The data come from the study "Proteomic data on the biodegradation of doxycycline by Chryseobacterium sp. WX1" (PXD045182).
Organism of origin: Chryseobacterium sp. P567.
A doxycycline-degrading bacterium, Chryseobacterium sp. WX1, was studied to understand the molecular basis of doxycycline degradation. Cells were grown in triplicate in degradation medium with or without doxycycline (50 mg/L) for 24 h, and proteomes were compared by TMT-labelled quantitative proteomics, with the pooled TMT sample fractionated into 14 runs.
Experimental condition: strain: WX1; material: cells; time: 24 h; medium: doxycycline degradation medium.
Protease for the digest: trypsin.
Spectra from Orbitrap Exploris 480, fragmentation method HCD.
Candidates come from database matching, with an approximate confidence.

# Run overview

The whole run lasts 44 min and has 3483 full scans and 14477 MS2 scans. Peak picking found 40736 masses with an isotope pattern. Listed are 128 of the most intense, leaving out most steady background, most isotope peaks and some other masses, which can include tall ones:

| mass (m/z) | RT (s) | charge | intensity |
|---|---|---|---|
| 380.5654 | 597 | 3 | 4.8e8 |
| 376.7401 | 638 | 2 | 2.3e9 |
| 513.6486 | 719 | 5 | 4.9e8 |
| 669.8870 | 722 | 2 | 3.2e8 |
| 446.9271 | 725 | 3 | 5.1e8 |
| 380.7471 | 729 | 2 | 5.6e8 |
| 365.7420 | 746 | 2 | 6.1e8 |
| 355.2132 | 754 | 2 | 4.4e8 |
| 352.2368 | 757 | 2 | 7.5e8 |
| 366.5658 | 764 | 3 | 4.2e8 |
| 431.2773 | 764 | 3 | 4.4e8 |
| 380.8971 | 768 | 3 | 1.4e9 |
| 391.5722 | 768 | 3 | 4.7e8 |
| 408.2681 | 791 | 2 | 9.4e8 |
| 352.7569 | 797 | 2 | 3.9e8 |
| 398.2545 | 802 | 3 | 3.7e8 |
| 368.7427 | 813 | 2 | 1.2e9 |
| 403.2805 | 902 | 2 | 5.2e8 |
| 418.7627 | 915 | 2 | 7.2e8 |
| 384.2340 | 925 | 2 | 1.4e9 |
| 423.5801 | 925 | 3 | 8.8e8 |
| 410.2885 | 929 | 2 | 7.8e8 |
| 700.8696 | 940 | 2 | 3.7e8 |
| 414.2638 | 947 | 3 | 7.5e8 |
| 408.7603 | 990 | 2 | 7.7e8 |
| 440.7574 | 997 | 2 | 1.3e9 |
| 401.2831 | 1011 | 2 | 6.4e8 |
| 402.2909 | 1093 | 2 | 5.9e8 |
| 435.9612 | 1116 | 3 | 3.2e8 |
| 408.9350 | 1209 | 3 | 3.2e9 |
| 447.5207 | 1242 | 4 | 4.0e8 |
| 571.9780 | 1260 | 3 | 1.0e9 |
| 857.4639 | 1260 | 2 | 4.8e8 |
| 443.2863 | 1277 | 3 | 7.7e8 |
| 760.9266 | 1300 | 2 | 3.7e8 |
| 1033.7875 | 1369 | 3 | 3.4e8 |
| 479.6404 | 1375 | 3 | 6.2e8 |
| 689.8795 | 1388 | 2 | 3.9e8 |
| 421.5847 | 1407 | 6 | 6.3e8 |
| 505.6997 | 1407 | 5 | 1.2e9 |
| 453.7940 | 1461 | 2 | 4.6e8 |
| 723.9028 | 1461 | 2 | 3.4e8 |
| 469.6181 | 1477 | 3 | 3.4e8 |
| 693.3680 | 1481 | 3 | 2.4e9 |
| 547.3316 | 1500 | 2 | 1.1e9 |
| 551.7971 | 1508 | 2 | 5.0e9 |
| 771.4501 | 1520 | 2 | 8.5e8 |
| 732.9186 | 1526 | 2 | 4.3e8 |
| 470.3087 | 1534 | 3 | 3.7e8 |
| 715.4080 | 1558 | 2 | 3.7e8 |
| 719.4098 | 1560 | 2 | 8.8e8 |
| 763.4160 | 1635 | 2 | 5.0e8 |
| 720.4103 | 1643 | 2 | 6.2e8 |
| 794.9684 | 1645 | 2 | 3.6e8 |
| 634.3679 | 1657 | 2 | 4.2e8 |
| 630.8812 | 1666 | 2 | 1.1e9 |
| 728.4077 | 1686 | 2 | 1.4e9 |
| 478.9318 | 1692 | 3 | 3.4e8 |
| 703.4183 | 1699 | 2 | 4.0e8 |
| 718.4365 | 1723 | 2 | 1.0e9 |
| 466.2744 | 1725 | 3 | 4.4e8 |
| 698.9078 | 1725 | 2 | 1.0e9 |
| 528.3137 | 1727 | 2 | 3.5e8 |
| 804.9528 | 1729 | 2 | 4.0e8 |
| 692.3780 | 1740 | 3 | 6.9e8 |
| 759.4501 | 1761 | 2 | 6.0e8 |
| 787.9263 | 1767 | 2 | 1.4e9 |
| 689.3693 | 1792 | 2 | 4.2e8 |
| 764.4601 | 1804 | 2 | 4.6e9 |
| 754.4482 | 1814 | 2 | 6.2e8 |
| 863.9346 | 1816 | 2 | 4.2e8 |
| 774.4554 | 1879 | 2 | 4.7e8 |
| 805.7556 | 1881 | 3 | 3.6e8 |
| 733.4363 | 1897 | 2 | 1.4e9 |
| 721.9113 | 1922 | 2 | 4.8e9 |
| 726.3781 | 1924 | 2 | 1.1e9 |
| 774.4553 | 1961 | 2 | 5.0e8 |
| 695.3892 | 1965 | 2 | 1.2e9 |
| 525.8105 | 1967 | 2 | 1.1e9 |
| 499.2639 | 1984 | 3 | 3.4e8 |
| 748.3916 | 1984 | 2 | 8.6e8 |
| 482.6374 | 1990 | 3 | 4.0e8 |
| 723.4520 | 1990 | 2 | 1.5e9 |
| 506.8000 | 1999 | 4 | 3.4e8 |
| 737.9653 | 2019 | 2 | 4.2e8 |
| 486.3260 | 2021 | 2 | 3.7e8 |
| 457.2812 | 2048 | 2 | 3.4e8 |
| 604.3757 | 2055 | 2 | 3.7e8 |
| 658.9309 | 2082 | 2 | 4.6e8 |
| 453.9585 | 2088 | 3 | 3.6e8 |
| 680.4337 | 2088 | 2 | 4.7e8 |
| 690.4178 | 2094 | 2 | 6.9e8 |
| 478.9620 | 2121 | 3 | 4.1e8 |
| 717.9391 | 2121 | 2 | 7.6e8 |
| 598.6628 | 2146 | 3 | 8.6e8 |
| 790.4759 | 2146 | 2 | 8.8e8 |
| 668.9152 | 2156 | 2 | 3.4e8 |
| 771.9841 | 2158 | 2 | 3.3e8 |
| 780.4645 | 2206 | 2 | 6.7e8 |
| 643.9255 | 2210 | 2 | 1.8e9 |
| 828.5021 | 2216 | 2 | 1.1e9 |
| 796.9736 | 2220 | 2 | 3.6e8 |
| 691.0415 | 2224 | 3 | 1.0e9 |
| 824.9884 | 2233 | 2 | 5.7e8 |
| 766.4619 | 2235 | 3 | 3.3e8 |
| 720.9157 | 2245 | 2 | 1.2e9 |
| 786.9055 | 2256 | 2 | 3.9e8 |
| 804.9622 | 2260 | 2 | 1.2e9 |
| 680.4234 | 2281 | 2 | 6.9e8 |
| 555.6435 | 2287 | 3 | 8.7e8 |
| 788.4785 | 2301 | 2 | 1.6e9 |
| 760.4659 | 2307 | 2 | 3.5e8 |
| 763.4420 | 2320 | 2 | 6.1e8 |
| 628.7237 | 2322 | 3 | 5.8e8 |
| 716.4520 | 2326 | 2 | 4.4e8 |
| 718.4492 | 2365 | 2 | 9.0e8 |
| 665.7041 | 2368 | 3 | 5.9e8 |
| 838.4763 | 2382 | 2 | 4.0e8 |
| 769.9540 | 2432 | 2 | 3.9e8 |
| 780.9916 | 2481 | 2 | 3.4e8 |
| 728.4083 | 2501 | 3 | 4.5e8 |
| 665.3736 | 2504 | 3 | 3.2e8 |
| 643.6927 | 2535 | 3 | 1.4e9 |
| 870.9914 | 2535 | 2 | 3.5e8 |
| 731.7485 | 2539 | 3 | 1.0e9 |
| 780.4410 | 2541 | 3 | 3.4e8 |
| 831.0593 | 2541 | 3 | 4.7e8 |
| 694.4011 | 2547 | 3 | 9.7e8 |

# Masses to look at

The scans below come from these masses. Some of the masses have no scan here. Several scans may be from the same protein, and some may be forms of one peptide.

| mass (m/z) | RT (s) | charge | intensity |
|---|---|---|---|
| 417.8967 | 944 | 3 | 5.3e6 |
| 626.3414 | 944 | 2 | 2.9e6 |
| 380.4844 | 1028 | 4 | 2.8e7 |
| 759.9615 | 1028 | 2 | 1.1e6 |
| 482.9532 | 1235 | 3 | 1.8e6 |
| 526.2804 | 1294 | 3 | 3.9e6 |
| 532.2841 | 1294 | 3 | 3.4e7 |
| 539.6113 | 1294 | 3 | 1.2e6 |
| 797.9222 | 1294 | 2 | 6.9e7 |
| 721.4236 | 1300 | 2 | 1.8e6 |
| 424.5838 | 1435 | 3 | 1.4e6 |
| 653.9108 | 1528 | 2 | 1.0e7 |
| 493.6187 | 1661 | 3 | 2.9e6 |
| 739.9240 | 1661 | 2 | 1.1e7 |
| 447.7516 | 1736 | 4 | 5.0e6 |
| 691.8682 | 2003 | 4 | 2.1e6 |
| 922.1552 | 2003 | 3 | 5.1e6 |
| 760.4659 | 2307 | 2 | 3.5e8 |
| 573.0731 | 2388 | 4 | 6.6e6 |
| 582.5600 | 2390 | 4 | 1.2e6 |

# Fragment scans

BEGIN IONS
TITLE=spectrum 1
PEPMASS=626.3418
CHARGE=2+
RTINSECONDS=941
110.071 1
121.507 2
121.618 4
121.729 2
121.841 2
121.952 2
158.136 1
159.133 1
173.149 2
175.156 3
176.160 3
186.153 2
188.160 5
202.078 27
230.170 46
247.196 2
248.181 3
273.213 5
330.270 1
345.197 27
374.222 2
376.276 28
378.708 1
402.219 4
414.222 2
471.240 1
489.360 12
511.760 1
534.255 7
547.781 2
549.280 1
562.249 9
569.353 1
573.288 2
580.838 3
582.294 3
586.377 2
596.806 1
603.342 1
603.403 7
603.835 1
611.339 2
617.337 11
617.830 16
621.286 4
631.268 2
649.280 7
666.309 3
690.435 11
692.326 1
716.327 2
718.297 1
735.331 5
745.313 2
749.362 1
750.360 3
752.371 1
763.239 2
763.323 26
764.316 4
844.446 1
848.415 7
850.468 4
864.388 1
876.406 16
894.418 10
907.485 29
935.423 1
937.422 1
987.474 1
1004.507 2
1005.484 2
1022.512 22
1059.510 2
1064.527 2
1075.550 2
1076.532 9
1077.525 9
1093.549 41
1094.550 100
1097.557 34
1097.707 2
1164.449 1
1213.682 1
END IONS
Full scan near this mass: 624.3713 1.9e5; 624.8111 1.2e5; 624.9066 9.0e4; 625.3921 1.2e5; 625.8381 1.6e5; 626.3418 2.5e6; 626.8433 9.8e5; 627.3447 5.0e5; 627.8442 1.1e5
Annotated peaks:
* 376.276 = y1 +K[TMT6plex]
* 489.360 = y2 +L
* 603.403 = y3 +N
* 690.435 = y4 +S
* 850.468 = y5 +C[Carbamidomethyl]
* 907.485 = y6 +G
* 345.197 = b1 +[TMT6plex]-D
* 402.219 = b2 +G
* 562.249 = b3 +C[Carbamidomethyl]
* 649.280 = b4 +S
* 763.323 = b5 +N
* 876.406 = b6 +L
* 586.377 = y3-NH3
* 631.268 = b4-H2O
* 745.313 = b5-H2O
* 374.222 = a2
* 534.255 = a3
* 621.286 = a4
* 735.331 = a5
* 848.415 = a6
* 617.337 = precursor-H2O^2
* 617.830 = precursor-NH3^2
* 230.170 = whole tag
First choice: [TMT6plex]-DGC[Carbamidomethyl]SNLK[TMT6plex]
Estimated confidence: near certain, 99%
Also possible: nothing close
Source protein: Peptidoglycan glycosyltransferase (EU348_18195, A0A411DRK9, Chryseobacterium indologenes)

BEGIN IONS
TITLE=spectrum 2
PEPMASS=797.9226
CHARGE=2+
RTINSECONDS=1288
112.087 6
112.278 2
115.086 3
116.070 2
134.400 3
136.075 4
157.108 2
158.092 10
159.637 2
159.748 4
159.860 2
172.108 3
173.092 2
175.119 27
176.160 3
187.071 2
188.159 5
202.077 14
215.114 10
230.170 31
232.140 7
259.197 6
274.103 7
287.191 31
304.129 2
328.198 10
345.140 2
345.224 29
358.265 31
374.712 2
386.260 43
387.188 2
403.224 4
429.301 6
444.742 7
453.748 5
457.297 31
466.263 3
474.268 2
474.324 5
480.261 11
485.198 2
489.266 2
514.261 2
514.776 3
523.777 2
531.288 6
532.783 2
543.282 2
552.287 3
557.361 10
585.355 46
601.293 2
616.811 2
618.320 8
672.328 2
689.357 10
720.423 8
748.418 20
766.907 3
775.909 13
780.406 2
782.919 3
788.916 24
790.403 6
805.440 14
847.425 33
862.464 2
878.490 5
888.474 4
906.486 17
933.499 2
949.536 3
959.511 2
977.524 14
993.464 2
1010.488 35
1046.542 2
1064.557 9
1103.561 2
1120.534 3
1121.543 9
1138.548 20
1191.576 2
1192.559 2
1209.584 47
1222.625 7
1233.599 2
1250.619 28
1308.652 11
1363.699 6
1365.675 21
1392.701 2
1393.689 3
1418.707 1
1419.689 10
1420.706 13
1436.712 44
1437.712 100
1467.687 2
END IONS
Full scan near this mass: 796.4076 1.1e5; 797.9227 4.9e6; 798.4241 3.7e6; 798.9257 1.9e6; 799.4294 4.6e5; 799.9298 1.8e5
Annotated peaks:
* 175.119 = y1 +R
* 232.140 = y2 +G
* 345.224 = y3 +L
* 474.268 = y4 +E
* 531.288 = y5 +G
* 618.320 = y6 +S
* 689.357 = y7 +A
* 790.403 = y8 +T
* 847.425 = y9 +G
* 1010.488 = y10 +Y
* 1138.548 = y11 +Q
* 1209.584 = y12 +A
* 1308.652 = y13 +V
* 287.191 = b1 +[TMT6plex]-G
* 386.260 = b2 +V
* 457.297 = b3 +A
* 585.355 = b4 +Q
* 748.418 = b5 +Y
* 805.440 = b6 +G
* 906.486 = b7 +T
* 977.524 = b8 +A
* 1064.557 = b9 +S
* 1250.619 = b11 +GE
* 1363.699 = b12 +L
* 157.108 = y1-H2O
* 158.092 = y1-NH3
* 215.114 = y2-NH3
* 328.198 = y3-NH3
* 514.261 = y5-NH3
* 601.293 = y6-NH3
* 672.328 = y7-NH3
* 387.188 = y8-NH3^2
* 993.464 = y10-NH3
* 1120.534 = y11-H2O
* 1191.576 = y12-H2O
* 1192.559 = y12-NH3
* 888.474 = b7-H2O
* 959.511 = b8-H2O
* 1046.542 = b9-H2O
* 1103.561 = b10-H2O
* 1233.599 = b11-NH3
* 259.197 = a1
* 358.265 = a2
* 429.301 = a3
* 557.361 = a4
* 720.423 = a5
* 878.490 = a7
* 949.536 = a8
* 1222.625 = a11
* 788.916 = precursor-H2O^2
* 173.092 = int TA
* 187.071 = int GE
* 274.103 = int SGE
* 345.140 = int ASGE
* 112.087 = imm. R-NH3
* 136.075 = imm. Y
* 230.170 = whole tag
First choice: [TMT6plex]-GVAQYGTASGELGR
Estimated confidence: near certain, 99%
Also possible: nothing close
Source protein: Peptidoglycan glycosyltransferase (EU348_18195, A0A411DRK9, Chryseobacterium indologenes)

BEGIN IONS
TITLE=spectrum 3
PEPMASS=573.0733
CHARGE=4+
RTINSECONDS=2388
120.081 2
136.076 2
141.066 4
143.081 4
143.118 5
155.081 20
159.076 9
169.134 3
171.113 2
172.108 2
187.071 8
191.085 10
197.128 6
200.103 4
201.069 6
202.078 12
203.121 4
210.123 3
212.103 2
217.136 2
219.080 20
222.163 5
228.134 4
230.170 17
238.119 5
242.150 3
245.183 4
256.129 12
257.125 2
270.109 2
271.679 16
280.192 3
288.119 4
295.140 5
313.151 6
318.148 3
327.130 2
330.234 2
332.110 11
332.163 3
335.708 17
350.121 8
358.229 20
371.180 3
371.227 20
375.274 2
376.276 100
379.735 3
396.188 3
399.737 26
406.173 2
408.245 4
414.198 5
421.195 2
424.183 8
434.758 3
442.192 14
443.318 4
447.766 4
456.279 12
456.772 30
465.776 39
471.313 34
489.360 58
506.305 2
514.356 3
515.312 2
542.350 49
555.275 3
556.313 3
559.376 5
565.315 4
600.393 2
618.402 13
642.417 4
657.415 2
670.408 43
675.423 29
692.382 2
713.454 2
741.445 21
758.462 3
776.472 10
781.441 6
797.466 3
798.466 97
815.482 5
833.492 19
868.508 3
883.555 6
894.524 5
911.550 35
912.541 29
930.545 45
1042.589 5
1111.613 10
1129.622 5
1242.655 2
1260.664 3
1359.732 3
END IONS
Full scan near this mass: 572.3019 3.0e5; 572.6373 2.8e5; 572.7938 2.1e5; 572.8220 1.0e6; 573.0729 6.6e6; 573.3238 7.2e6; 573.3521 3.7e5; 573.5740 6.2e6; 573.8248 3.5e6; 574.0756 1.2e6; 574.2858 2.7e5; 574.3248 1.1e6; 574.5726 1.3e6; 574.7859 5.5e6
Annotated peaks:
* 376.276 = y1 +K[TMT6plex]
* 489.360 = y2 +I
* 245.183 = y2^2
* 618.402 = y3 +E
* 675.423 = y4 +G
* 776.472 = y5 +T
* 833.492 = y6 +G
* 930.545 = y7 +P
* 465.776 = y7^2
* 515.312 = y8^2 +V
* 358.229 = b1 +[TMT6plex]-Q
* 471.313 = b2 +I
* 542.350 = b3 +A
* 670.408 = b4 +Q
* 741.445 = b5 +A
* 798.466 = b6 +G
* 911.550 = b7 +L
* 1042.589 = b8 +M
* 1129.622 = b9 +S
* 1260.664 = b10 +M
* 1359.732 = b11 +V
* 600.393 = y3-H2O
* 657.415 = y4-H2O
* 758.462 = y5-H2O
* 379.735 = y5-H2O^2
* 815.482 = y6-H2O
* 408.245 = y6-H2O^2
* 912.541 = y7-H2O
* 456.772 = y7-H2O^2
* 506.305 = y8-H2O^2
* 781.441 = b6-NH3
* 894.524 = b7-NH3
* 1111.613 = b9-H2O
* 1242.655 = b10-H2O
* 330.234 = a1
* 443.318 = a2
* 514.356 = a3
* 642.417 = a4
* 713.454 = a5
* 883.555 = a7
* 141.066 = int GT-H2O
* 143.118 = int GL-CO
* 155.081 = int PG
* 159.076 = int GT
* 169.134 = int VP-CO
* 171.113 = int GL
* 172.108 = int AQ-CO
* 187.071 = int GE
* 191.085 = int MS-CO
* 197.128 = int VP
* 200.103 = int AQ
* 201.069 = int MS-H2O
* 219.080 = int MS
* 238.119 = int PGT-H2O
* 242.150 = int AGL
* 256.129 = int PGT
* 257.125 = int QAG
* 270.109 = int TGE-H2O
* 288.119 = int TGE
* 313.151 = int PGTG
* 318.148 = int SMV
* 332.110 = int MSM-H2O
* 332.163 = int LMS
* 350.121 = int MSM
* 442.192 = int PGTGE
* 555.275 = int PGTGEI
* 230.170 = whole tag
First choice: [TMT6plex]-QIAQAGLMSMVPGTGEIK[TMT6plex]
Estimated confidence: near certain, 99%
Also possible: nothing close
Source protein: Peptidoglycan glycosyltransferase (EU348_18195, A0A411DRK9, Chryseobacterium indologenes)

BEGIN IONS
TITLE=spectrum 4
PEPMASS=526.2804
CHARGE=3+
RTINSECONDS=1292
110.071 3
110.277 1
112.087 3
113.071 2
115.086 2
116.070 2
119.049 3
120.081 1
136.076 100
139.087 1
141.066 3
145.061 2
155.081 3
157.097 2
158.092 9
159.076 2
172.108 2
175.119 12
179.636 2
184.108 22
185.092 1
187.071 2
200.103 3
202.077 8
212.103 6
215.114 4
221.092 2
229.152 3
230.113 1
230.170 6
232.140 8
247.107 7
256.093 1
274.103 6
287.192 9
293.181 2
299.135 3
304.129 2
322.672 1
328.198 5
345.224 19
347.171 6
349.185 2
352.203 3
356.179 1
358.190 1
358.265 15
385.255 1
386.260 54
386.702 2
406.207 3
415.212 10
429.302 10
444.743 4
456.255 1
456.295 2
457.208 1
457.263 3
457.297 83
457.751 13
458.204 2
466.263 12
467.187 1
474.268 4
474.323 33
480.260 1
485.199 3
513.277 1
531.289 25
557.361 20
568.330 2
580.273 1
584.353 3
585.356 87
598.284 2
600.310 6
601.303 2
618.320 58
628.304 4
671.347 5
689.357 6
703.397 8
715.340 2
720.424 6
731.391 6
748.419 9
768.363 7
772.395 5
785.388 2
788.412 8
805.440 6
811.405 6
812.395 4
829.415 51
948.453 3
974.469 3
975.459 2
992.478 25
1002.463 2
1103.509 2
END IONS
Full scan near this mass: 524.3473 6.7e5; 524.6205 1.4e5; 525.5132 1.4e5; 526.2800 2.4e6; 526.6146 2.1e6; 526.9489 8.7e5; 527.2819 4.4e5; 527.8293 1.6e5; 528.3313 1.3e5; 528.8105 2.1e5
Compared with scan 2, the neutral mass is about 18.01 Da lighter. Recurring here: that scan's b6, y1, y2, y3, y4, y5, y6 and y7. Moved by the same mass: scan 2's y8 to 772.395, y9 to 829.415, y10 to 992.478.
Annotated peaks:
* 175.119 = y1 +R
* 232.140 = y2 +G
* 345.224 = y3 +L
* 474.268 = y4 +E
* 531.289 = y5 +G
* 618.320 = y6 +S
* 689.357 = y7 +A
* 772.395 = y8 +T[Dehydrated]
* 386.702 = y8^2
* 829.415 = y9 +G
* 415.212 = y9^2
* 992.478 = y10 +Y
* 287.192 = b1 +[TMT6plex]-G
* 386.260 = b2 +V
* 457.297 = b3 +A
* 585.356 = b4 +Q
* 748.419 = b5 +Y
* 805.440 = b6 +G
* 158.092 = y1-NH3
* 215.114 = y2-NH3
* 328.198 = y3-NH3
* 456.255 = y4-H2O
* 513.277 = y5-H2O
* 600.310 = y6-H2O
* 671.347 = y7-H2O
* 811.405 = y9-H2O
* 812.395 = y9-NH3
* 406.207 = y9-H2O^2
* 974.469 = y10-H2O
* 975.459 = y10-NH3
* 1103.509 = y11-NH3
* 568.330 = b4-NH3
* 731.391 = b5-NH3
* 788.412 = b6-NH3
* 358.265 = a2
* 429.302 = a3
* 557.361 = a4
* 720.424 = a5
* 113.071 = int GT[Dehydrated]-CO
* 141.066 = int GT[Dehydrated]
* 145.061 = int SG
* 155.081 = int T[Dehydrated]A
* 159.076 = int AS
* 172.108 = int AQ-CO
* 187.071 = int GE
* 200.103 = int AQ
* 212.103 = int GT[Dehydrated]A
* 221.092 = int YG
* 256.093 = int SGE-H2O
* 274.103 = int SGE
* 299.135 = int GT[Dehydrated]AS
* 304.129 = int YGT[Dehydrated]
* 112.087 = imm. R-NH3
* 136.076 = imm. Y
* 230.170 = whole tag
First choice: [TMT6plex]-GVAQYGT[Dehydrated]ASGELGR
Estimated confidence: very likely, 90%
Also possible: nothing close
Source protein: Peptidoglycan glycosyltransferase (EU348_18195, A0A411DRK9, Chryseobacterium indologenes)

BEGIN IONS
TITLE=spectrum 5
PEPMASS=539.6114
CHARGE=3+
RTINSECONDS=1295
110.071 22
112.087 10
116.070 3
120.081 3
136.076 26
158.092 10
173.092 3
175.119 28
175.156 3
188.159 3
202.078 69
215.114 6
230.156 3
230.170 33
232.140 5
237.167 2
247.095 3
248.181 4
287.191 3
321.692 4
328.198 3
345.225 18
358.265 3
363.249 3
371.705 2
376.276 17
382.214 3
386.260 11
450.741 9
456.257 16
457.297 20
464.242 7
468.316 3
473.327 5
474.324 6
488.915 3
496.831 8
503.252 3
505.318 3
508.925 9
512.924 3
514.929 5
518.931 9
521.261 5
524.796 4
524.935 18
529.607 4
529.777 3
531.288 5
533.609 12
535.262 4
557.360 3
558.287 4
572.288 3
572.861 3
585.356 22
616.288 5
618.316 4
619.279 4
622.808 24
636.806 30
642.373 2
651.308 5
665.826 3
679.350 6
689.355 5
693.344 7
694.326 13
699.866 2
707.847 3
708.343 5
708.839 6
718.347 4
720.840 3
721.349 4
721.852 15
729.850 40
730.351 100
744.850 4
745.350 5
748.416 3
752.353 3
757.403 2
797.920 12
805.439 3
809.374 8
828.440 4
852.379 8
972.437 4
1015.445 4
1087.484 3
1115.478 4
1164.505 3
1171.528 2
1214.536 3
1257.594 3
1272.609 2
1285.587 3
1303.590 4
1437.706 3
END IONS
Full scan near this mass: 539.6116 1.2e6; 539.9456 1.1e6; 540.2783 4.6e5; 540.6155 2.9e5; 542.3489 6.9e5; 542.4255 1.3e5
Annotated peaks: no ion series assigned
First choice: unidentified

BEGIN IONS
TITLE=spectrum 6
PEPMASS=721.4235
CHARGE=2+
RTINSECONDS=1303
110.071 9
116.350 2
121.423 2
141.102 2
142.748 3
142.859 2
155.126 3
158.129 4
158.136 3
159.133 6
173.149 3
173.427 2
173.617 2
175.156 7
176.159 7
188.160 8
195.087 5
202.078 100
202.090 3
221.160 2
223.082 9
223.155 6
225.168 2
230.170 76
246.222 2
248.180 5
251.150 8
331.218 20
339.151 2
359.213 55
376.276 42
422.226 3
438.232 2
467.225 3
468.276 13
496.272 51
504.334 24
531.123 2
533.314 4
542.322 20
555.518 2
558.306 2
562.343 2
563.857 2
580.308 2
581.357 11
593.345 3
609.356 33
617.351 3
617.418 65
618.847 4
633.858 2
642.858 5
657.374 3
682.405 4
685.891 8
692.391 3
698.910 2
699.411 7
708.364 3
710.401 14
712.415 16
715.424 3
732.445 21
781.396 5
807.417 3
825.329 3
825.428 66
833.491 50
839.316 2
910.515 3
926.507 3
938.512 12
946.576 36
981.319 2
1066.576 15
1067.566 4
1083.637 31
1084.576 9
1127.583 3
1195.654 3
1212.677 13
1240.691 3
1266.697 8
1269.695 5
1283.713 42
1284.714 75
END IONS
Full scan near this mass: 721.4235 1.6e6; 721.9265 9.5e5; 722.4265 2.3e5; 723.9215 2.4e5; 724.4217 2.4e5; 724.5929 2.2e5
Annotated peaks:
* 376.276 = y1 +K[TMT6plex]
* 504.334 = y2 +Q
* 617.418 = y3 +L
* 732.445 = y4 +D
* 833.491 = y5 +T
* 946.576 = y6 +L
* 1083.637 = y7 +H
* 542.322 = y7^2
* 359.213 = b1 +[TMT6plex]-E
* 496.272 = b2 +H
* 609.356 = b3 +L
* 710.401 = b4 +T
* 825.428 = b5 +D
* 938.512 = b6 +L
* 1066.576 = b7 +Q
* 715.424 = y4-NH3
* 533.314 = y7-H2O^2
* 692.391 = b4-H2O
* 807.417 = b5-H2O
* 331.218 = a1
* 468.276 = a2
* 581.357 = a3
* 682.405 = a4
* 910.515 = a6
* 712.415 = precursor-H2O^2
* 223.155 = int HL-CO
* 251.150 = int HL
* 467.225 = int HLTD
* 110.071 = imm. H
* 230.170 = whole tag
First choice: [TMT6plex]-EHLTDLQK[TMT6plex]
Estimated confidence: near certain, 99%
Also possible: nothing close
Source protein: Peptidoglycan glycosyltransferase (EU348_18195, A0A411DRK9, Chryseobacterium indologenes)

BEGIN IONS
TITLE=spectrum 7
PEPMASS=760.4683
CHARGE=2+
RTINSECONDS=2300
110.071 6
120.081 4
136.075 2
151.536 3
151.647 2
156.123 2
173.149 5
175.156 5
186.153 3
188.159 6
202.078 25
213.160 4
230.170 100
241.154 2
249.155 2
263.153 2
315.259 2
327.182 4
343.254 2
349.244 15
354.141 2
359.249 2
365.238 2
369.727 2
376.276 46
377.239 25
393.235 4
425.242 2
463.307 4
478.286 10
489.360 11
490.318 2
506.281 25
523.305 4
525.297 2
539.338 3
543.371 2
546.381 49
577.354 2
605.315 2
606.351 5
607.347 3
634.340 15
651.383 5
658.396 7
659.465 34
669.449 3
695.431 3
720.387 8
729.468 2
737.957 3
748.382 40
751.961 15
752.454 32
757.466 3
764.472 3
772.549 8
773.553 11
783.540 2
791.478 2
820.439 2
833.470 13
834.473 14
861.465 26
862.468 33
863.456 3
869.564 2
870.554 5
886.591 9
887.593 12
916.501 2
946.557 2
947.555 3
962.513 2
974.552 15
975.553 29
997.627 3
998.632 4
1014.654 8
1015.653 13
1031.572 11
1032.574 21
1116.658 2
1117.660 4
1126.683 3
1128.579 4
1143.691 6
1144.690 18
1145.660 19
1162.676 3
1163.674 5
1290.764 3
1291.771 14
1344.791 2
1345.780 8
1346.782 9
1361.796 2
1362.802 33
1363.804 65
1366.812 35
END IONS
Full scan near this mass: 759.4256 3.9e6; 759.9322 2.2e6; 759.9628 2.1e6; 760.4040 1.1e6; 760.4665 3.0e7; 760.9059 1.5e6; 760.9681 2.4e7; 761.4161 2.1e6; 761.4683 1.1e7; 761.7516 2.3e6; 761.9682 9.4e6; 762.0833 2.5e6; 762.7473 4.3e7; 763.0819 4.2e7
Annotated peaks:
* 376.276 = y1 +K[TMT6plex]
* 489.360 = y2 +L
* 546.381 = y3 +G
* 659.465 = y4 +L
* 772.549 = y5 +I
* 886.591 = y6 +N
* 1014.654 = y7 +Q
* 1143.691 = y8 +E
* 377.239 = b1 +[TMT6plex]-F
* 506.281 = b2 +E
* 634.340 = b3 +Q
* 748.382 = b4 +N
* 861.465 = b5 +I
* 974.552 = b6 +L
* 1031.572 = b7 +G
* 359.249 = y1-NH3
* 869.564 = y6-NH3
* 997.627 = y7-NH3
* 349.244 = a1
* 478.286 = a2
* 720.387 = a4
* 833.470 = a5
* 946.557 = a6
* 120.081 = imm. F
* 230.170 = whole tag
* 834.473 = a5 isotope
First choice: [TMT6plex]-FEQNILGLK[TMT6plex]
Estimated confidence: near certain, 99%
Also possible: nothing close
Source protein: Peptidyl-prolyl cis-trans isomerase (EG352_18765, A0A1Z3W9G1, Chryseobacterium indologenes)

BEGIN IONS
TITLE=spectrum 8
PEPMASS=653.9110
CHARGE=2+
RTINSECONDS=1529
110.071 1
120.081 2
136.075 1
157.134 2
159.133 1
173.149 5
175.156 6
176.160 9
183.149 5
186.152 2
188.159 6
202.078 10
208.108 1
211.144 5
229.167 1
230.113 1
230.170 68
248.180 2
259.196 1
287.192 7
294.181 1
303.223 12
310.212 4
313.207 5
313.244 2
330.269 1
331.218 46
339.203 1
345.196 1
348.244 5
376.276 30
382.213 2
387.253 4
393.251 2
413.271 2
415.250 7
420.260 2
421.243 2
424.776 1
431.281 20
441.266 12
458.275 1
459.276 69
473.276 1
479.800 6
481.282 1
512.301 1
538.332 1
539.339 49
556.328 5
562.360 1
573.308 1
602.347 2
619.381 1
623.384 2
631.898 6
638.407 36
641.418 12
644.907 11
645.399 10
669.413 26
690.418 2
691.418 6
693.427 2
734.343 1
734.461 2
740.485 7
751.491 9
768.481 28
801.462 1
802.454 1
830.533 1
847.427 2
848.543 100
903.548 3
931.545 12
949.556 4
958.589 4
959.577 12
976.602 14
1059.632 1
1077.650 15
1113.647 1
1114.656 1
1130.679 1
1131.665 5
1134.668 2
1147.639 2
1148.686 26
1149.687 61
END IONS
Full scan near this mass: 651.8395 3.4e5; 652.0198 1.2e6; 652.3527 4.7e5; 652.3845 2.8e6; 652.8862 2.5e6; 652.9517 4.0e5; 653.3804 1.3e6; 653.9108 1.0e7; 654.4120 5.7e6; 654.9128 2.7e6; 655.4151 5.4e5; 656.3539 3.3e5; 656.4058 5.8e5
Annotated peaks:
* 376.276 = y1 +K[TMT6plex]
* 539.339 = y2 +Y
* 638.407 = y3 +V
* 751.491 = y4 +I
* 848.543 = y5 +P
* 424.776 = y5^2
* 976.602 = y6 +Q
* 331.218 = b1 +[TMT6plex]-T
* 459.276 = b2 +Q
* 556.328 = b3 +P
* 669.413 = b4 +I
* 768.481 = b5 +V
* 931.545 = b6 +Y
* 734.461 = y4-NH3
* 959.577 = y6-NH3
* 441.266 = b2-H2O
* 303.223 = a1
* 431.281 = a2
* 641.418 = a4
* 740.485 = a5
* 903.548 = a6
* 644.907 = precursor-H2O^2
* 645.399 = precursor-NH3^2
* 183.149 = int PI-CO
* 211.144 = int PI
* 310.212 = int PIV
* 339.203 = int QPI
* 473.276 = int PIVY
* 136.075 = imm. Y
* 230.170 = whole tag
First choice: [TMT6plex]-TQPIVYK[TMT6plex]
Estimated confidence: near certain, 99%
Also possible: nothing close
Source protein: Peptidoglycan glycosyltransferase (EU348_18195, A0A411DRK9, Chryseobacterium indologenes)

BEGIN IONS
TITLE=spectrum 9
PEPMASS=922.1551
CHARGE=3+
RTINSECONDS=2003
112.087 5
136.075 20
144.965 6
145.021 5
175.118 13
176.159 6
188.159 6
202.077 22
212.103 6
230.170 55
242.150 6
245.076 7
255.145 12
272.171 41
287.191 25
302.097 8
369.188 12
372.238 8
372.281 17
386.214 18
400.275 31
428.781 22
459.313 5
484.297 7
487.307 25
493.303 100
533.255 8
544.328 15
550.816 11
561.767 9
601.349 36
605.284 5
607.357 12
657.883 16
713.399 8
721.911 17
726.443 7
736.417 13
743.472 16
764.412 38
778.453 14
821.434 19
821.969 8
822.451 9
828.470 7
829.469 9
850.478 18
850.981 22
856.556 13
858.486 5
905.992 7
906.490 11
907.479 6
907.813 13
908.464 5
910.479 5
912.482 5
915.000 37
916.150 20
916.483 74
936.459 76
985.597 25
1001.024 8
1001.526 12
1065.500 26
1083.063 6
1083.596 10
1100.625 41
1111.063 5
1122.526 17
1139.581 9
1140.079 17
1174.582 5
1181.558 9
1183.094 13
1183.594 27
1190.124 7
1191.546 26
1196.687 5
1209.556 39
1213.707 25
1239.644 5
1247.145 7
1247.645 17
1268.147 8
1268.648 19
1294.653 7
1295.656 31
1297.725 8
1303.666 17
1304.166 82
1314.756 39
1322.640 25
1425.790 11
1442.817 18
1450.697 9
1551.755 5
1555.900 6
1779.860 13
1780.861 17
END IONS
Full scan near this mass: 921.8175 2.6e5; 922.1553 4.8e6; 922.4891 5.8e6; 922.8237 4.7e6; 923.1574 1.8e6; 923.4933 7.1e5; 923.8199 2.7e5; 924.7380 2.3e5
Annotated peaks:
* 175.118 = y1 +R
* 272.171 = y2 +P
* 386.214 = y3 +N
* 743.472 = y4 +K[TMT6plex]
* 372.238 = y4^2
* 856.556 = y5 +I
* 428.781 = y5^2
* 985.597 = y6 +E
* 493.303 = y6^2
* 1100.625 = y7 +D
* 550.816 = y7^2
* 1213.707 = y8 +I
* 607.357 = y8^2
* 1314.756 = y9 +T
* 657.883 = y9^2
* 1442.817 = y10 +Q
* 721.911 = y10^2
* 1555.900 = y11 +L
* 778.453 = y11^2
* 821.969 = y12^2 +S
* 850.478 = y13^2 +G
* 915.000 = y14^2 +E
* 1001.024 = y16^2 +GD
* 1111.063 = y18^2 +GY
* 1139.581 = y19^2 +G
* 1183.094 = y20^2 +S
* 1239.644 = y21^2 +L
* 287.191 = b1 +[TMT6plex]-G
* 400.275 = b2 +L
* 487.307 = b3 +S
* 544.328 = b4 +G
* 601.349 = b5 +G
* 764.412 = b6 +Y
* 821.434 = b7 +G
* 936.459 = b8 +D
* 1065.500 = b9 +E
* 1122.526 = b10 +G
* 1209.556 = b11 +S
* 1322.640 = b12 +L
* 1450.697 = b13 +Q
* 1551.755 = b14 +T
* 1779.860 = b16 +ID
* 1190.124 = b19^2 +EIK[TMT6plex]
* 1247.145 = b20^2 +N
* 255.145 = y2-NH3
* 369.188 = y3-NH3
* 726.443 = y4-NH3
* 484.297 = y6-H2O^2
* 1083.596 = y7-NH3
* 1196.687 = y8-NH3
* 1297.725 = y9-NH3
* 1425.790 = y10-NH3
* 713.399 = y10-NH3^2
* 905.992 = y14-H2O^2
* 906.490 = y14-NH3^2
* 1174.582 = y20-NH3^2
* 1191.546 = b11-H2O
* 372.281 = a2
* 459.313 = a3
* 736.417 = a6
* 908.464 = a8
* 1181.558 = a11
* 1294.653 = a12
* 916.150 = precursor-H2O^3
* 916.483 = precursor-NH3^3
* 212.103 = int NP
* 242.150 = int LQ
* 245.076 = int DE
* 302.097 = int GDE
* 112.087 = imm. R-NH3
* 136.075 = imm. Y
* 230.170 = whole tag
* 850.981 = y13^2 isotope
* 1001.526 = y16^2 isotope
* 1140.079 = y19^2 isotope
* 1183.594 = y20^2 isotope
* 1247.645 = b20^2 isotope
* 1780.861 = b16 isotope
First choice: [TMT6plex]-GLSGGYGDEGSLQTIDEIK[TMT6plex]NPR
Estimated confidence: near certain, 99%
Also possible: nothing close
Source protein: Peptidoglycan glycosyltransferase (EU348_18195, A0A411DRK9, Chryseobacterium indologenes)

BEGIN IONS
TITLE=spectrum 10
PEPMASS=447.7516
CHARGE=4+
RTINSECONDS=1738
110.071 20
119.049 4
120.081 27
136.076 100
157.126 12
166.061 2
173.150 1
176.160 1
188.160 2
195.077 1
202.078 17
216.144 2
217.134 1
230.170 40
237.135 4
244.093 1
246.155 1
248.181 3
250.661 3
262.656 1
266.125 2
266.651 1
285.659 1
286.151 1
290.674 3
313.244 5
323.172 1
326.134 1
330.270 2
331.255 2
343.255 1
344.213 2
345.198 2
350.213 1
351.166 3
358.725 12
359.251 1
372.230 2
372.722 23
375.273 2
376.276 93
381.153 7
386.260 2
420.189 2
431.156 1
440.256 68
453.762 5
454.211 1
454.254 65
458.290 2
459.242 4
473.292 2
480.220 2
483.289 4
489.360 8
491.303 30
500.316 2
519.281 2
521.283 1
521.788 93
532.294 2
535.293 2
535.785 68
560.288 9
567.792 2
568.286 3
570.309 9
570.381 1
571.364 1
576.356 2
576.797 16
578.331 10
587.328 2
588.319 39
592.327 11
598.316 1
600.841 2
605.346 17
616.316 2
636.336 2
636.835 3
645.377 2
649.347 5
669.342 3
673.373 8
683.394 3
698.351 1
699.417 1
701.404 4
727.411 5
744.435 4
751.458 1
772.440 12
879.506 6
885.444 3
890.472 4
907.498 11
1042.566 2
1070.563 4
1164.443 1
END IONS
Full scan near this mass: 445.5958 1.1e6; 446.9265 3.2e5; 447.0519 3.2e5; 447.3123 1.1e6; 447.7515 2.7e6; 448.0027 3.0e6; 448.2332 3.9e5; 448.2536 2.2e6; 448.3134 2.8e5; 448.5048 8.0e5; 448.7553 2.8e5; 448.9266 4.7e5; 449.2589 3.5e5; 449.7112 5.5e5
Annotated peaks:
* 376.276 = y1 +K[TMT6plex]
* 491.303 = y2 +D
* 246.155 = y2^2
* 605.346 = y3 +N
* 344.213 = b1 +[TMT6plex]-N
* 500.316 = b2 +R
* 250.661 = b2^2
* 744.435 = b4 +PF
* 372.722 = b4^2
* 907.498 = b5 +Y
* 454.254 = b5^2
* 1070.563 = b6 +Y
* 535.785 = b6^2
* 592.327 = b7^2 +L
* 649.347 = b8^2 +N
* 359.251 = y1-NH3
* 473.292 = y2-H2O
* 588.319 = y3-NH3
* 701.404 = y4-NH3
* 483.289 = b2-NH3
* 290.674 = b3-NH3^2
* 727.411 = b4-NH3
* 890.472 = b5-NH3
* 698.351 = b9-NH3^2
* 879.506 = a5
* 1042.566 = a6
* 120.081 = imm. F
* 136.076 = imm. Y
* 230.170 = whole tag
First choice: [TMT6plex]-NRPFYYLNDK[TMT6plex]
Estimated confidence: near certain, 99%
Also possible: nothing close
Source protein: Peptidoglycan glycosyltransferase (EU348_18195, A0A411DRK9, Chryseobacterium indologenes)
Looks chimeric with: [TMT6plex]-DNTLVHQDFIK[TMT6plex]/4 at m/z 447.76, with b2 459.242, y2 489.360, b3 560.288, b4 673.373, y4 751.458, b5 772.440

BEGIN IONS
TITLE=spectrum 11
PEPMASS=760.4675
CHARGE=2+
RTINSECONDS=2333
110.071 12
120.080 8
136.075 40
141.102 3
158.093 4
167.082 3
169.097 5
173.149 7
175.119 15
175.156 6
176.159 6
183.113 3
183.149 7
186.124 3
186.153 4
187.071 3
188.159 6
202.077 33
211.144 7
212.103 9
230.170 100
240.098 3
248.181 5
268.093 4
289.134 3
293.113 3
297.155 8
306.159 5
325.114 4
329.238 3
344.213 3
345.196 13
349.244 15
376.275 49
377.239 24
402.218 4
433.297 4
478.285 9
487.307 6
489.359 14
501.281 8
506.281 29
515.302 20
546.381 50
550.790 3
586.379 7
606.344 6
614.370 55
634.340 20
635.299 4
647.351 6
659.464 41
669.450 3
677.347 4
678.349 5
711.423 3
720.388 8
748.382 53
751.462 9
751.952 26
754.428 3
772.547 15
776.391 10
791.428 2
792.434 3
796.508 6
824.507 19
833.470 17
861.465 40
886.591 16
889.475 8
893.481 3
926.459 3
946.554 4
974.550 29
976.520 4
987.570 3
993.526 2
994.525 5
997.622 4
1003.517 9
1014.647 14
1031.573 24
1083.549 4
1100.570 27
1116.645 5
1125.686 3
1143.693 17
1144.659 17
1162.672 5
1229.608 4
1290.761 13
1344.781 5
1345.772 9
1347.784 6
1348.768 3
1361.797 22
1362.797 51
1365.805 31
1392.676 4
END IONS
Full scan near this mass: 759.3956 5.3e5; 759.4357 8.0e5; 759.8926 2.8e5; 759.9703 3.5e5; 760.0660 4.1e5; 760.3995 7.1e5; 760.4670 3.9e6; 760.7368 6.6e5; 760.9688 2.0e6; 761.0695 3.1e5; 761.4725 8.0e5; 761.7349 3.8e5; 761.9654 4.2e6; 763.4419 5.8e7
The same precursor as scan 7. Shared peaks include scan 7's y1, y2, y3, y4, y5, y6, y7 and y8.
Annotated peaks:
* 376.275 = y1 +K[TMT6plex]
* 489.359 = y2 +L
* 546.381 = y3 +G
* 659.464 = y4 +L
* 772.547 = y5 +I
* 886.591 = y6 +N
* 1014.647 = y7 +Q
* 1143.693 = y8 +E
* 377.239 = b1 +[TMT6plex]-F
* 506.281 = b2 +E
* 634.340 = b3 +Q
* 748.382 = b4 +N
* 861.465 = b5 +I
* 974.550 = b6 +L
* 1031.573 = b7 +G
* 1144.659 = b8 +L
* 997.622 = y7-NH3
* 1125.686 = y8-H2O
* 349.244 = a1
* 478.285 = a2
* 606.344 = a3
* 720.388 = a4
* 833.470 = a5
* 946.554 = a6
* 751.462 = precursor-H2O^2
* 751.952 = precursor-NH3^2
* 120.080 = imm. F
* 230.170 = whole tag
First choice: [TMT6plex]-FEQNILGLK[TMT6plex]
Estimated confidence: near certain, 99%
Also possible: nothing close
Source protein: Peptidyl-prolyl cis-trans isomerase (EG352_18765, A0A1Z3W9G1, Chryseobacterium indologenes)

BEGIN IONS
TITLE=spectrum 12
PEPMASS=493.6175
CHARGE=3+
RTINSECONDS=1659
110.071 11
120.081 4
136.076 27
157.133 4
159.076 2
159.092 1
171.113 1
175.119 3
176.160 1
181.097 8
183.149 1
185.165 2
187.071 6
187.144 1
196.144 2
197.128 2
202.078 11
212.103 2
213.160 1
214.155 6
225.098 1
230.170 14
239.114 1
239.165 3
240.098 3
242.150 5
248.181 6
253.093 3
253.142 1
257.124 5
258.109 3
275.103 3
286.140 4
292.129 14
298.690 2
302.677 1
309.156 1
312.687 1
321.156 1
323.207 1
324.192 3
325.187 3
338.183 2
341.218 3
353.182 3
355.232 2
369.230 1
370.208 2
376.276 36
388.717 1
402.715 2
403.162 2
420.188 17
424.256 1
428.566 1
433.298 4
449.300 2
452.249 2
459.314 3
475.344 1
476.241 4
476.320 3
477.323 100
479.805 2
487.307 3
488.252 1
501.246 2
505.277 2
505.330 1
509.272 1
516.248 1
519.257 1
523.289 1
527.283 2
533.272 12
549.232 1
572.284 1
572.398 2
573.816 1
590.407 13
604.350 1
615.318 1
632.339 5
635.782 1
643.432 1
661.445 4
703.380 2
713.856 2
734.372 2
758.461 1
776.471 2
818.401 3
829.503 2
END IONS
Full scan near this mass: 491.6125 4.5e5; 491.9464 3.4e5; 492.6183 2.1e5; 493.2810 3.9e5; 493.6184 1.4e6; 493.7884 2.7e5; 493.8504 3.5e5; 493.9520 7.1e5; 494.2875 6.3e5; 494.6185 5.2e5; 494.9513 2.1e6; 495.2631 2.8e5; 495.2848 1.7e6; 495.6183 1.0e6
Annotated peaks:
* 376.276 = y1 +K[TMT6plex]
* 477.323 = y2 +T
* 239.165 = y2^2
* 590.407 = y3 +I
* 661.445 = y4 +A
* 776.471 = y5 +D
* 424.256 = y6^2 +A
* 292.129 = b2 +YQ
* 420.188 = b3 +Q
* 533.272 = b4 +I
* 632.339 = b5 +V
* 703.380 = b6 +A
* 818.401 = b7 +D
* 459.314 = y2-H2O
* 572.398 = y3-H2O
* 643.432 = y4-H2O
* 758.461 = y5-H2O
* 829.503 = y6-H2O
* 275.103 = b2-NH3
* 403.162 = b3-NH3
* 516.248 = b4-NH3
* 615.318 = b5-NH3
* 505.277 = a4
* 159.076 = int AD-CO
* 171.113 = int VA
* 185.165 = int IV-CO
* 187.071 = int AD
* 213.160 = int IV
* 214.155 = int QI-CO
* 242.150 = int QI
* 257.124 = int QQ
* 258.109 = int ADA
* 286.140 = int VAD
* 341.218 = int QIV
* 370.208 = int QQI
* 136.076 = imm. Y
* 230.170 = whole tag
First choice: YQQIVADAITK[TMT6plex]
Estimated confidence: near certain, 99%
Also possible: nothing close
Source protein: Polyprenyl synthetase family protein (EU348_16945, A0A411DR19, Chryseobacterium indologenes)

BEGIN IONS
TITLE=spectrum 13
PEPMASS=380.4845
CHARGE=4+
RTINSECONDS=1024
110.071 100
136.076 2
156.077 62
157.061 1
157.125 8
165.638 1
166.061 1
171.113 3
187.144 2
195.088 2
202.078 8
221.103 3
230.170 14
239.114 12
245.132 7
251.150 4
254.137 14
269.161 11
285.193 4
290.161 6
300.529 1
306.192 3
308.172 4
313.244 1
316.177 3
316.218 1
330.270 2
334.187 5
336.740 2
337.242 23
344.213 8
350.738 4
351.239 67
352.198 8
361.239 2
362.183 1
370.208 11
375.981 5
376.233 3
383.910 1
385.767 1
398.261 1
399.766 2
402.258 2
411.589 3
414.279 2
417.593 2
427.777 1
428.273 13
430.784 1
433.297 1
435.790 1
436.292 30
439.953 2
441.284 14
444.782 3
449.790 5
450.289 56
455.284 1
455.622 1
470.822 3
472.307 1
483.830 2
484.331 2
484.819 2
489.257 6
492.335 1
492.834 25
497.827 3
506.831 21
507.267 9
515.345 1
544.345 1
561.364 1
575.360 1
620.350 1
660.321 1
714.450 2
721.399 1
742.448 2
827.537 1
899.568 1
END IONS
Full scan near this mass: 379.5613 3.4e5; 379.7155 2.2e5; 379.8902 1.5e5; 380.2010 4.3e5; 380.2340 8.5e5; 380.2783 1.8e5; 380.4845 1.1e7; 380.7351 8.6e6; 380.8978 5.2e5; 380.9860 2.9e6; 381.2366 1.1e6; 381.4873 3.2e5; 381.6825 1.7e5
Annotated peaks:
* 156.077 = y1 +H
* 269.161 = y2 +L
* 370.208 = y3 +T
* 507.267 = y4 +H
* 254.137 = y4^2
* 620.350 = y5 +I
* 721.399 = y6 +T
* 344.213 = b1 +[TMT6plex]-N
* 351.239 = b2^2 +K[TMT6plex]
* 399.766 = b3^2 +P
* 899.568 = b4 +T
* 450.289 = b4^2
* 506.831 = b5^2 +I
* 575.360 = b6^2 +H
* 383.910 = b6^3
* 417.593 = b7^3 +T
* 455.284 = b8^3 +L
* 251.150 = y2-H2O
* 352.198 = y3-H2O
* 489.257 = y4-H2O
* 245.132 = y4-H2O^2
* 441.284 = b4-H2O^2
* 497.827 = b5-H2O^2
* 316.218 = a1
* 375.981 = precursor-H2O^4
* 221.103 = int HT-H2O
* 239.114 = int HT
* 110.071 = imm. H
* 230.170 = whole tag
* 376.233 = precursor-H2O^4 isotope
* 455.622 = b8^3 isotope
First choice: [TMT6plex]-NK[TMT6plex]PTIHTLH
Estimated confidence: near certain, 99%
Also possible: nothing close
Source protein: Polyprenyl synthetase family protein (EU348_16945, A0A411DR19, Chryseobacterium indologenes)

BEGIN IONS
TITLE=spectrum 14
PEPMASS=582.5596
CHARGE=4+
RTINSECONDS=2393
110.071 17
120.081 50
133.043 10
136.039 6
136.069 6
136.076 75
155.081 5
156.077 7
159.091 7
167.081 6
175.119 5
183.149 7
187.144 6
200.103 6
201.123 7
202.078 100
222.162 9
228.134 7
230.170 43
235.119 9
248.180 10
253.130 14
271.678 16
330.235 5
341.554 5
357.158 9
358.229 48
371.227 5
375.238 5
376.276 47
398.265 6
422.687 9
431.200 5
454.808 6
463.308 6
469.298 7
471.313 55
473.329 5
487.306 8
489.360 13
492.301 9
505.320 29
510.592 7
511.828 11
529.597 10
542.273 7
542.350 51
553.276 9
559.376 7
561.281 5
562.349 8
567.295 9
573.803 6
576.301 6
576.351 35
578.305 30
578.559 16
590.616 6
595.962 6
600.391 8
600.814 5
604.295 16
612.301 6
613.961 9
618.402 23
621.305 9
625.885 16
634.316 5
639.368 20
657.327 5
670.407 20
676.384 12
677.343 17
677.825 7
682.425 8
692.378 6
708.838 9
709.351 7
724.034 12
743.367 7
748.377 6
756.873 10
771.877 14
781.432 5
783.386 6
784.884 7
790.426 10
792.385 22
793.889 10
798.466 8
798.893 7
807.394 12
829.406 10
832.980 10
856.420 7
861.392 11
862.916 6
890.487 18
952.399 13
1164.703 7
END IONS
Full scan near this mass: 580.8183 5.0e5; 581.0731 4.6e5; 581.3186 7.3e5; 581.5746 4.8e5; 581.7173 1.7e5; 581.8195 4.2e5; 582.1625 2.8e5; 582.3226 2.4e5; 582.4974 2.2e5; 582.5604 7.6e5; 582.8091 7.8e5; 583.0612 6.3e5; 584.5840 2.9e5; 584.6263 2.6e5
Compared with scan 3, this peptide measures about 37.95 Da heavier. Recurring here: that scan's b1, b2, b3, b4, b6, y1 and y2.
Annotated peaks:
* 376.276 = y1 +K[TMT6plex]
* 489.360 = y2 +I
* 708.838 = y11^2
* 793.889 = y13^2 +GL
* 829.406 = y14^2 +A
* 358.229 = b1 +[TMT6plex]-Q
* 471.313 = b2 +I
* 542.350 = b3 +A
* 670.407 = b4 +Q
* 798.466 = b6 +AG
* 634.316 = y10-H2O^2
* 756.873 = y12-NH3^2
* 784.884 = y13-H2O^2
* 781.432 = b6-NH3
* 330.235 = a1
* 578.305 = precursor-NH3^4
* 230.170 = whole tag
* 578.559 = precursor-NH3^4 isotope
First choice: [TMT6plex]-QIAQAGLMSMVPGTGEIK[TMT6plex] plus a calcium ion in place of two protons (+37.947 Da), site not determined
Estimated confidence: very likely, 90%
Also possible: nothing close
Source protein: Peptidoglycan glycosyltransferase (EU348_18195, A0A411DRK9, Chryseobacterium indologenes)

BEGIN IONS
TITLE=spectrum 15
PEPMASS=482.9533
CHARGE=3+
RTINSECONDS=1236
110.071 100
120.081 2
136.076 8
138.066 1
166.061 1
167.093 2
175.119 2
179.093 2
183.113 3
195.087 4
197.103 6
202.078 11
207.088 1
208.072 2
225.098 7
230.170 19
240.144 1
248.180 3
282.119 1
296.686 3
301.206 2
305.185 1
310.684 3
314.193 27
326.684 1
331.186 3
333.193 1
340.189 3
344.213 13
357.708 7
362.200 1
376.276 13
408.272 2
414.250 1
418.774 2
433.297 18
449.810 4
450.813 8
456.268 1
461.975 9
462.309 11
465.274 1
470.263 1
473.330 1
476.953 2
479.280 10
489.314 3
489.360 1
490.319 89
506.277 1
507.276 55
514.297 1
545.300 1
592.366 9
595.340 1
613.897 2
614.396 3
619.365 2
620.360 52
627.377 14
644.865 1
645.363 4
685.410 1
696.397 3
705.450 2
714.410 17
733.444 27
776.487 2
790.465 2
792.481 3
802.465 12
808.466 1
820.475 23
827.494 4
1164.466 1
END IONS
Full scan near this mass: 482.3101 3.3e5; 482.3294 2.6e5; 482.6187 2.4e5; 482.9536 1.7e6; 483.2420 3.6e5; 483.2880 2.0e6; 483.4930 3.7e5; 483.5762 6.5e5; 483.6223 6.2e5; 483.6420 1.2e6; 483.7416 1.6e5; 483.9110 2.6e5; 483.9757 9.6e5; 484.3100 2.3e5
Annotated peaks:
* 376.276 = y1 +K[TMT6plex]
* 433.297 = y2 +G
* 490.319 = y3 +G
* 627.377 = y4 +H
* 314.193 = y4^2
* 714.410 = y5 +S
* 357.708 = y5^2
* 827.494 = y6 +I
* 414.250 = y6^2
* 344.213 = b1 +[TMT6plex]-N
* 507.276 = b2 +Y
* 620.360 = b3 +I
* 733.444 = b4 +I
* 820.475 = b5 +S
* 696.397 = y5-H2O
* 802.465 = b5-H2O
* 470.263 = b6-H2O^2
* 592.366 = a3
* 705.450 = a4
* 792.481 = a5
* 476.953 = precursor-H2O^3
* 167.093 = int HG-CO
* 195.087 = int HG
* 197.103 = int SH-CO
* 207.088 = int SH-H2O
* 225.098 = int SH
* 282.119 = int SHG
* 110.071 = imm. H
* 136.076 = imm. Y
* 230.170 = whole tag
First choice: [TMT6plex]-NYIISHGGK[TMT6plex]
Estimated confidence: near certain, 99%
Also possible: nothing close
Source protein: Polyprenyl synthetase family protein (EU348_16945, A0A411DR19, Chryseobacterium indologenes)

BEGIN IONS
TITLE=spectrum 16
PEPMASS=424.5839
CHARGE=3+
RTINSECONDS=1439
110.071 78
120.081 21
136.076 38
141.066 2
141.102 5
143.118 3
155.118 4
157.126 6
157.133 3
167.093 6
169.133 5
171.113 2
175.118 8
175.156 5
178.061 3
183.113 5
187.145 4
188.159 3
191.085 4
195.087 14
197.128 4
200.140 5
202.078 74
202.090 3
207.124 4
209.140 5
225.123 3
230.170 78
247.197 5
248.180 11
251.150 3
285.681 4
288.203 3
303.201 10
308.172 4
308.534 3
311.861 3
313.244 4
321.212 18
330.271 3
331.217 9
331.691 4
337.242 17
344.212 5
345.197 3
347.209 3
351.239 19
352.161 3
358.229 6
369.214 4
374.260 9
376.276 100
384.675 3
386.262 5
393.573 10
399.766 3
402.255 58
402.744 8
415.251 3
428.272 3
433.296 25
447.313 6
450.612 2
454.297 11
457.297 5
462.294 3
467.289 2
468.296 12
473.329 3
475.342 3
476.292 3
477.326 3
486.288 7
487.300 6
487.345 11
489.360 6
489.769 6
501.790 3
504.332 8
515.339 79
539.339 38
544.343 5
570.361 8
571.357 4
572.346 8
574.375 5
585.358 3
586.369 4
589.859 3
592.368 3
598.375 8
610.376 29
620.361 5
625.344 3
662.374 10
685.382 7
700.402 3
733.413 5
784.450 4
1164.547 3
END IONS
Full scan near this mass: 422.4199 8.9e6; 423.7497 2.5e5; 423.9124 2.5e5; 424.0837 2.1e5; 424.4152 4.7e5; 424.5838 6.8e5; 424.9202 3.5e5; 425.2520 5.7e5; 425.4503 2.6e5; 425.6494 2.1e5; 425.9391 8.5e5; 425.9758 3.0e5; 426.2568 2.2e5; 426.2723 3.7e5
Annotated peaks:
* 376.276 = y1 +K[TMT6plex]
* 539.339 = y2 +Y
* 610.376 = y3 +A
* 331.217 = b1 +[TMT6plex]-T
* 402.255 = b2 +A
* 515.339 = b3 +I
* 662.374 = b4 +M[Oxidation]
* 733.413 = b5 +A
* 592.368 = y3-H2O
* 598.375 = b4-CH4SO
* 374.260 = a2
* 487.345 = a3
* 136.076 = imm. Y
* 230.170 = whole tag
First choice: [TMT6plex]-TAIM[Oxidation]AYK[TMT6plex]
Estimated confidence: likely, 65%
Also possible: nothing close
Source protein: Universal stress protein (EU348_18580, A0A411DRT4, Chryseobacterium indologenes), if the peptide is right

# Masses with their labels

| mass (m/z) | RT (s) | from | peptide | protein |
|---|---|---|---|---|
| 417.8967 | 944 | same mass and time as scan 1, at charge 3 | [TMT6plex]-DGC[Carbamidomethyl]SNLK[TMT6plex] | Peptidoglycan glycosyltransferase (A0A411DRK9) |
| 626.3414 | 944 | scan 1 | [TMT6plex]-DGC[Carbamidomethyl]SNLK[TMT6plex] | Peptidoglycan glycosyltransferase (A0A411DRK9) |
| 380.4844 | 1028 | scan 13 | [TMT6plex]-NK[TMT6plex]PTIHTLH | Polyprenyl synthetase family protein (A0A411DR19) |
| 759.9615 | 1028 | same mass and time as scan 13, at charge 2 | [TMT6plex]-NK[TMT6plex]PTIHTLH | Polyprenyl synthetase family protein (A0A411DR19) |
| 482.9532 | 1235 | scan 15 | [TMT6plex]-NYIISHGGK[TMT6plex] | Polyprenyl synthetase family protein (A0A411DR19) |
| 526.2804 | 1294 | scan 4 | [TMT6plex]-GVAQYGT[Dehydrated]ASGELGR | Peptidoglycan glycosyltransferase (A0A411DRK9) |
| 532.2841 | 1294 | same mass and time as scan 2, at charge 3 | [TMT6plex]-GVAQYGTASGELGR | Peptidoglycan glycosyltransferase (A0A411DRK9) |
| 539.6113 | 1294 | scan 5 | no label | - |
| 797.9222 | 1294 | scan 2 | [TMT6plex]-GVAQYGTASGELGR | Peptidoglycan glycosyltransferase (A0A411DRK9) |
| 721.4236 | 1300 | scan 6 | [TMT6plex]-EHLTDLQK[TMT6plex] | Peptidoglycan glycosyltransferase (A0A411DRK9) |
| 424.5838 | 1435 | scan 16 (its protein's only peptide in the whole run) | [TMT6plex]-TAIM[Oxidation]AYK[TMT6plex] (uncertain) | Universal stress protein (A0A411DRT4), if the peptide is right (rests on one peptide) |
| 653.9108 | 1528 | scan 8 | [TMT6plex]-TQPIVYK[TMT6plex] | Peptidoglycan glycosyltransferase (A0A411DRK9) |
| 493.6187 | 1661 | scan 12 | YQQIVADAITK[TMT6plex] | Polyprenyl synthetase family protein (A0A411DR19) |
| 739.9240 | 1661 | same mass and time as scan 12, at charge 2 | YQQIVADAITK[TMT6plex] | Polyprenyl synthetase family protein (A0A411DR19) |
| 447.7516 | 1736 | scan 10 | [TMT6plex]-NRPFYYLNDK[TMT6plex] | Peptidoglycan glycosyltransferase (A0A411DRK9) |
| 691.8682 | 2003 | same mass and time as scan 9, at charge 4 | [TMT6plex]-GLSGGYGDEGSLQTIDEIK[TMT6plex]NPR | Peptidoglycan glycosyltransferase (A0A411DRK9) |
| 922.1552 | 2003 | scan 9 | [TMT6plex]-GLSGGYGDEGSLQTIDEIK[TMT6plex]NPR | Peptidoglycan glycosyltransferase (A0A411DRK9) |
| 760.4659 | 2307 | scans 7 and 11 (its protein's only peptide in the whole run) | [TMT6plex]-FEQNILGLK[TMT6plex] | Peptidyl-prolyl cis-trans isomerase (A0A1Z3W9G1) (rests on one peptide) |
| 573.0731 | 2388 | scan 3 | [TMT6plex]-QIAQAGLMSMVPGTGEIK[TMT6plex] | Peptidoglycan glycosyltransferase (A0A411DRK9) |
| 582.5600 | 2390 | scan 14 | [TMT6plex]-QIAQAGLMSMVPGTGEIK[TMT6plex] + a calcium ion in place of two protons (+37.947 Da) (site open) | Peptidoglycan glycosyltransferase (A0A411DRK9) |

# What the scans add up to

- Scans 1, 2, 3, 4, 6, 8, 9, 10 and 14: 7 peptides of Peptidoglycan glycosyltransferase (EU348_18195, A0A411DRK9, Chryseobacterium indologenes). These scans cover residues 93-99, 344-351, 362-371, 434-451, 629-642 and 733-761 of its 792 residues.
- Scans 12, 13 and 15: 3 peptides of Polyprenyl synthetase family protein (EU348_16945, A0A411DR19, Chryseobacterium indologenes). These scans cover residues 7-17, 32-40 and 90-98 of its 323 residues.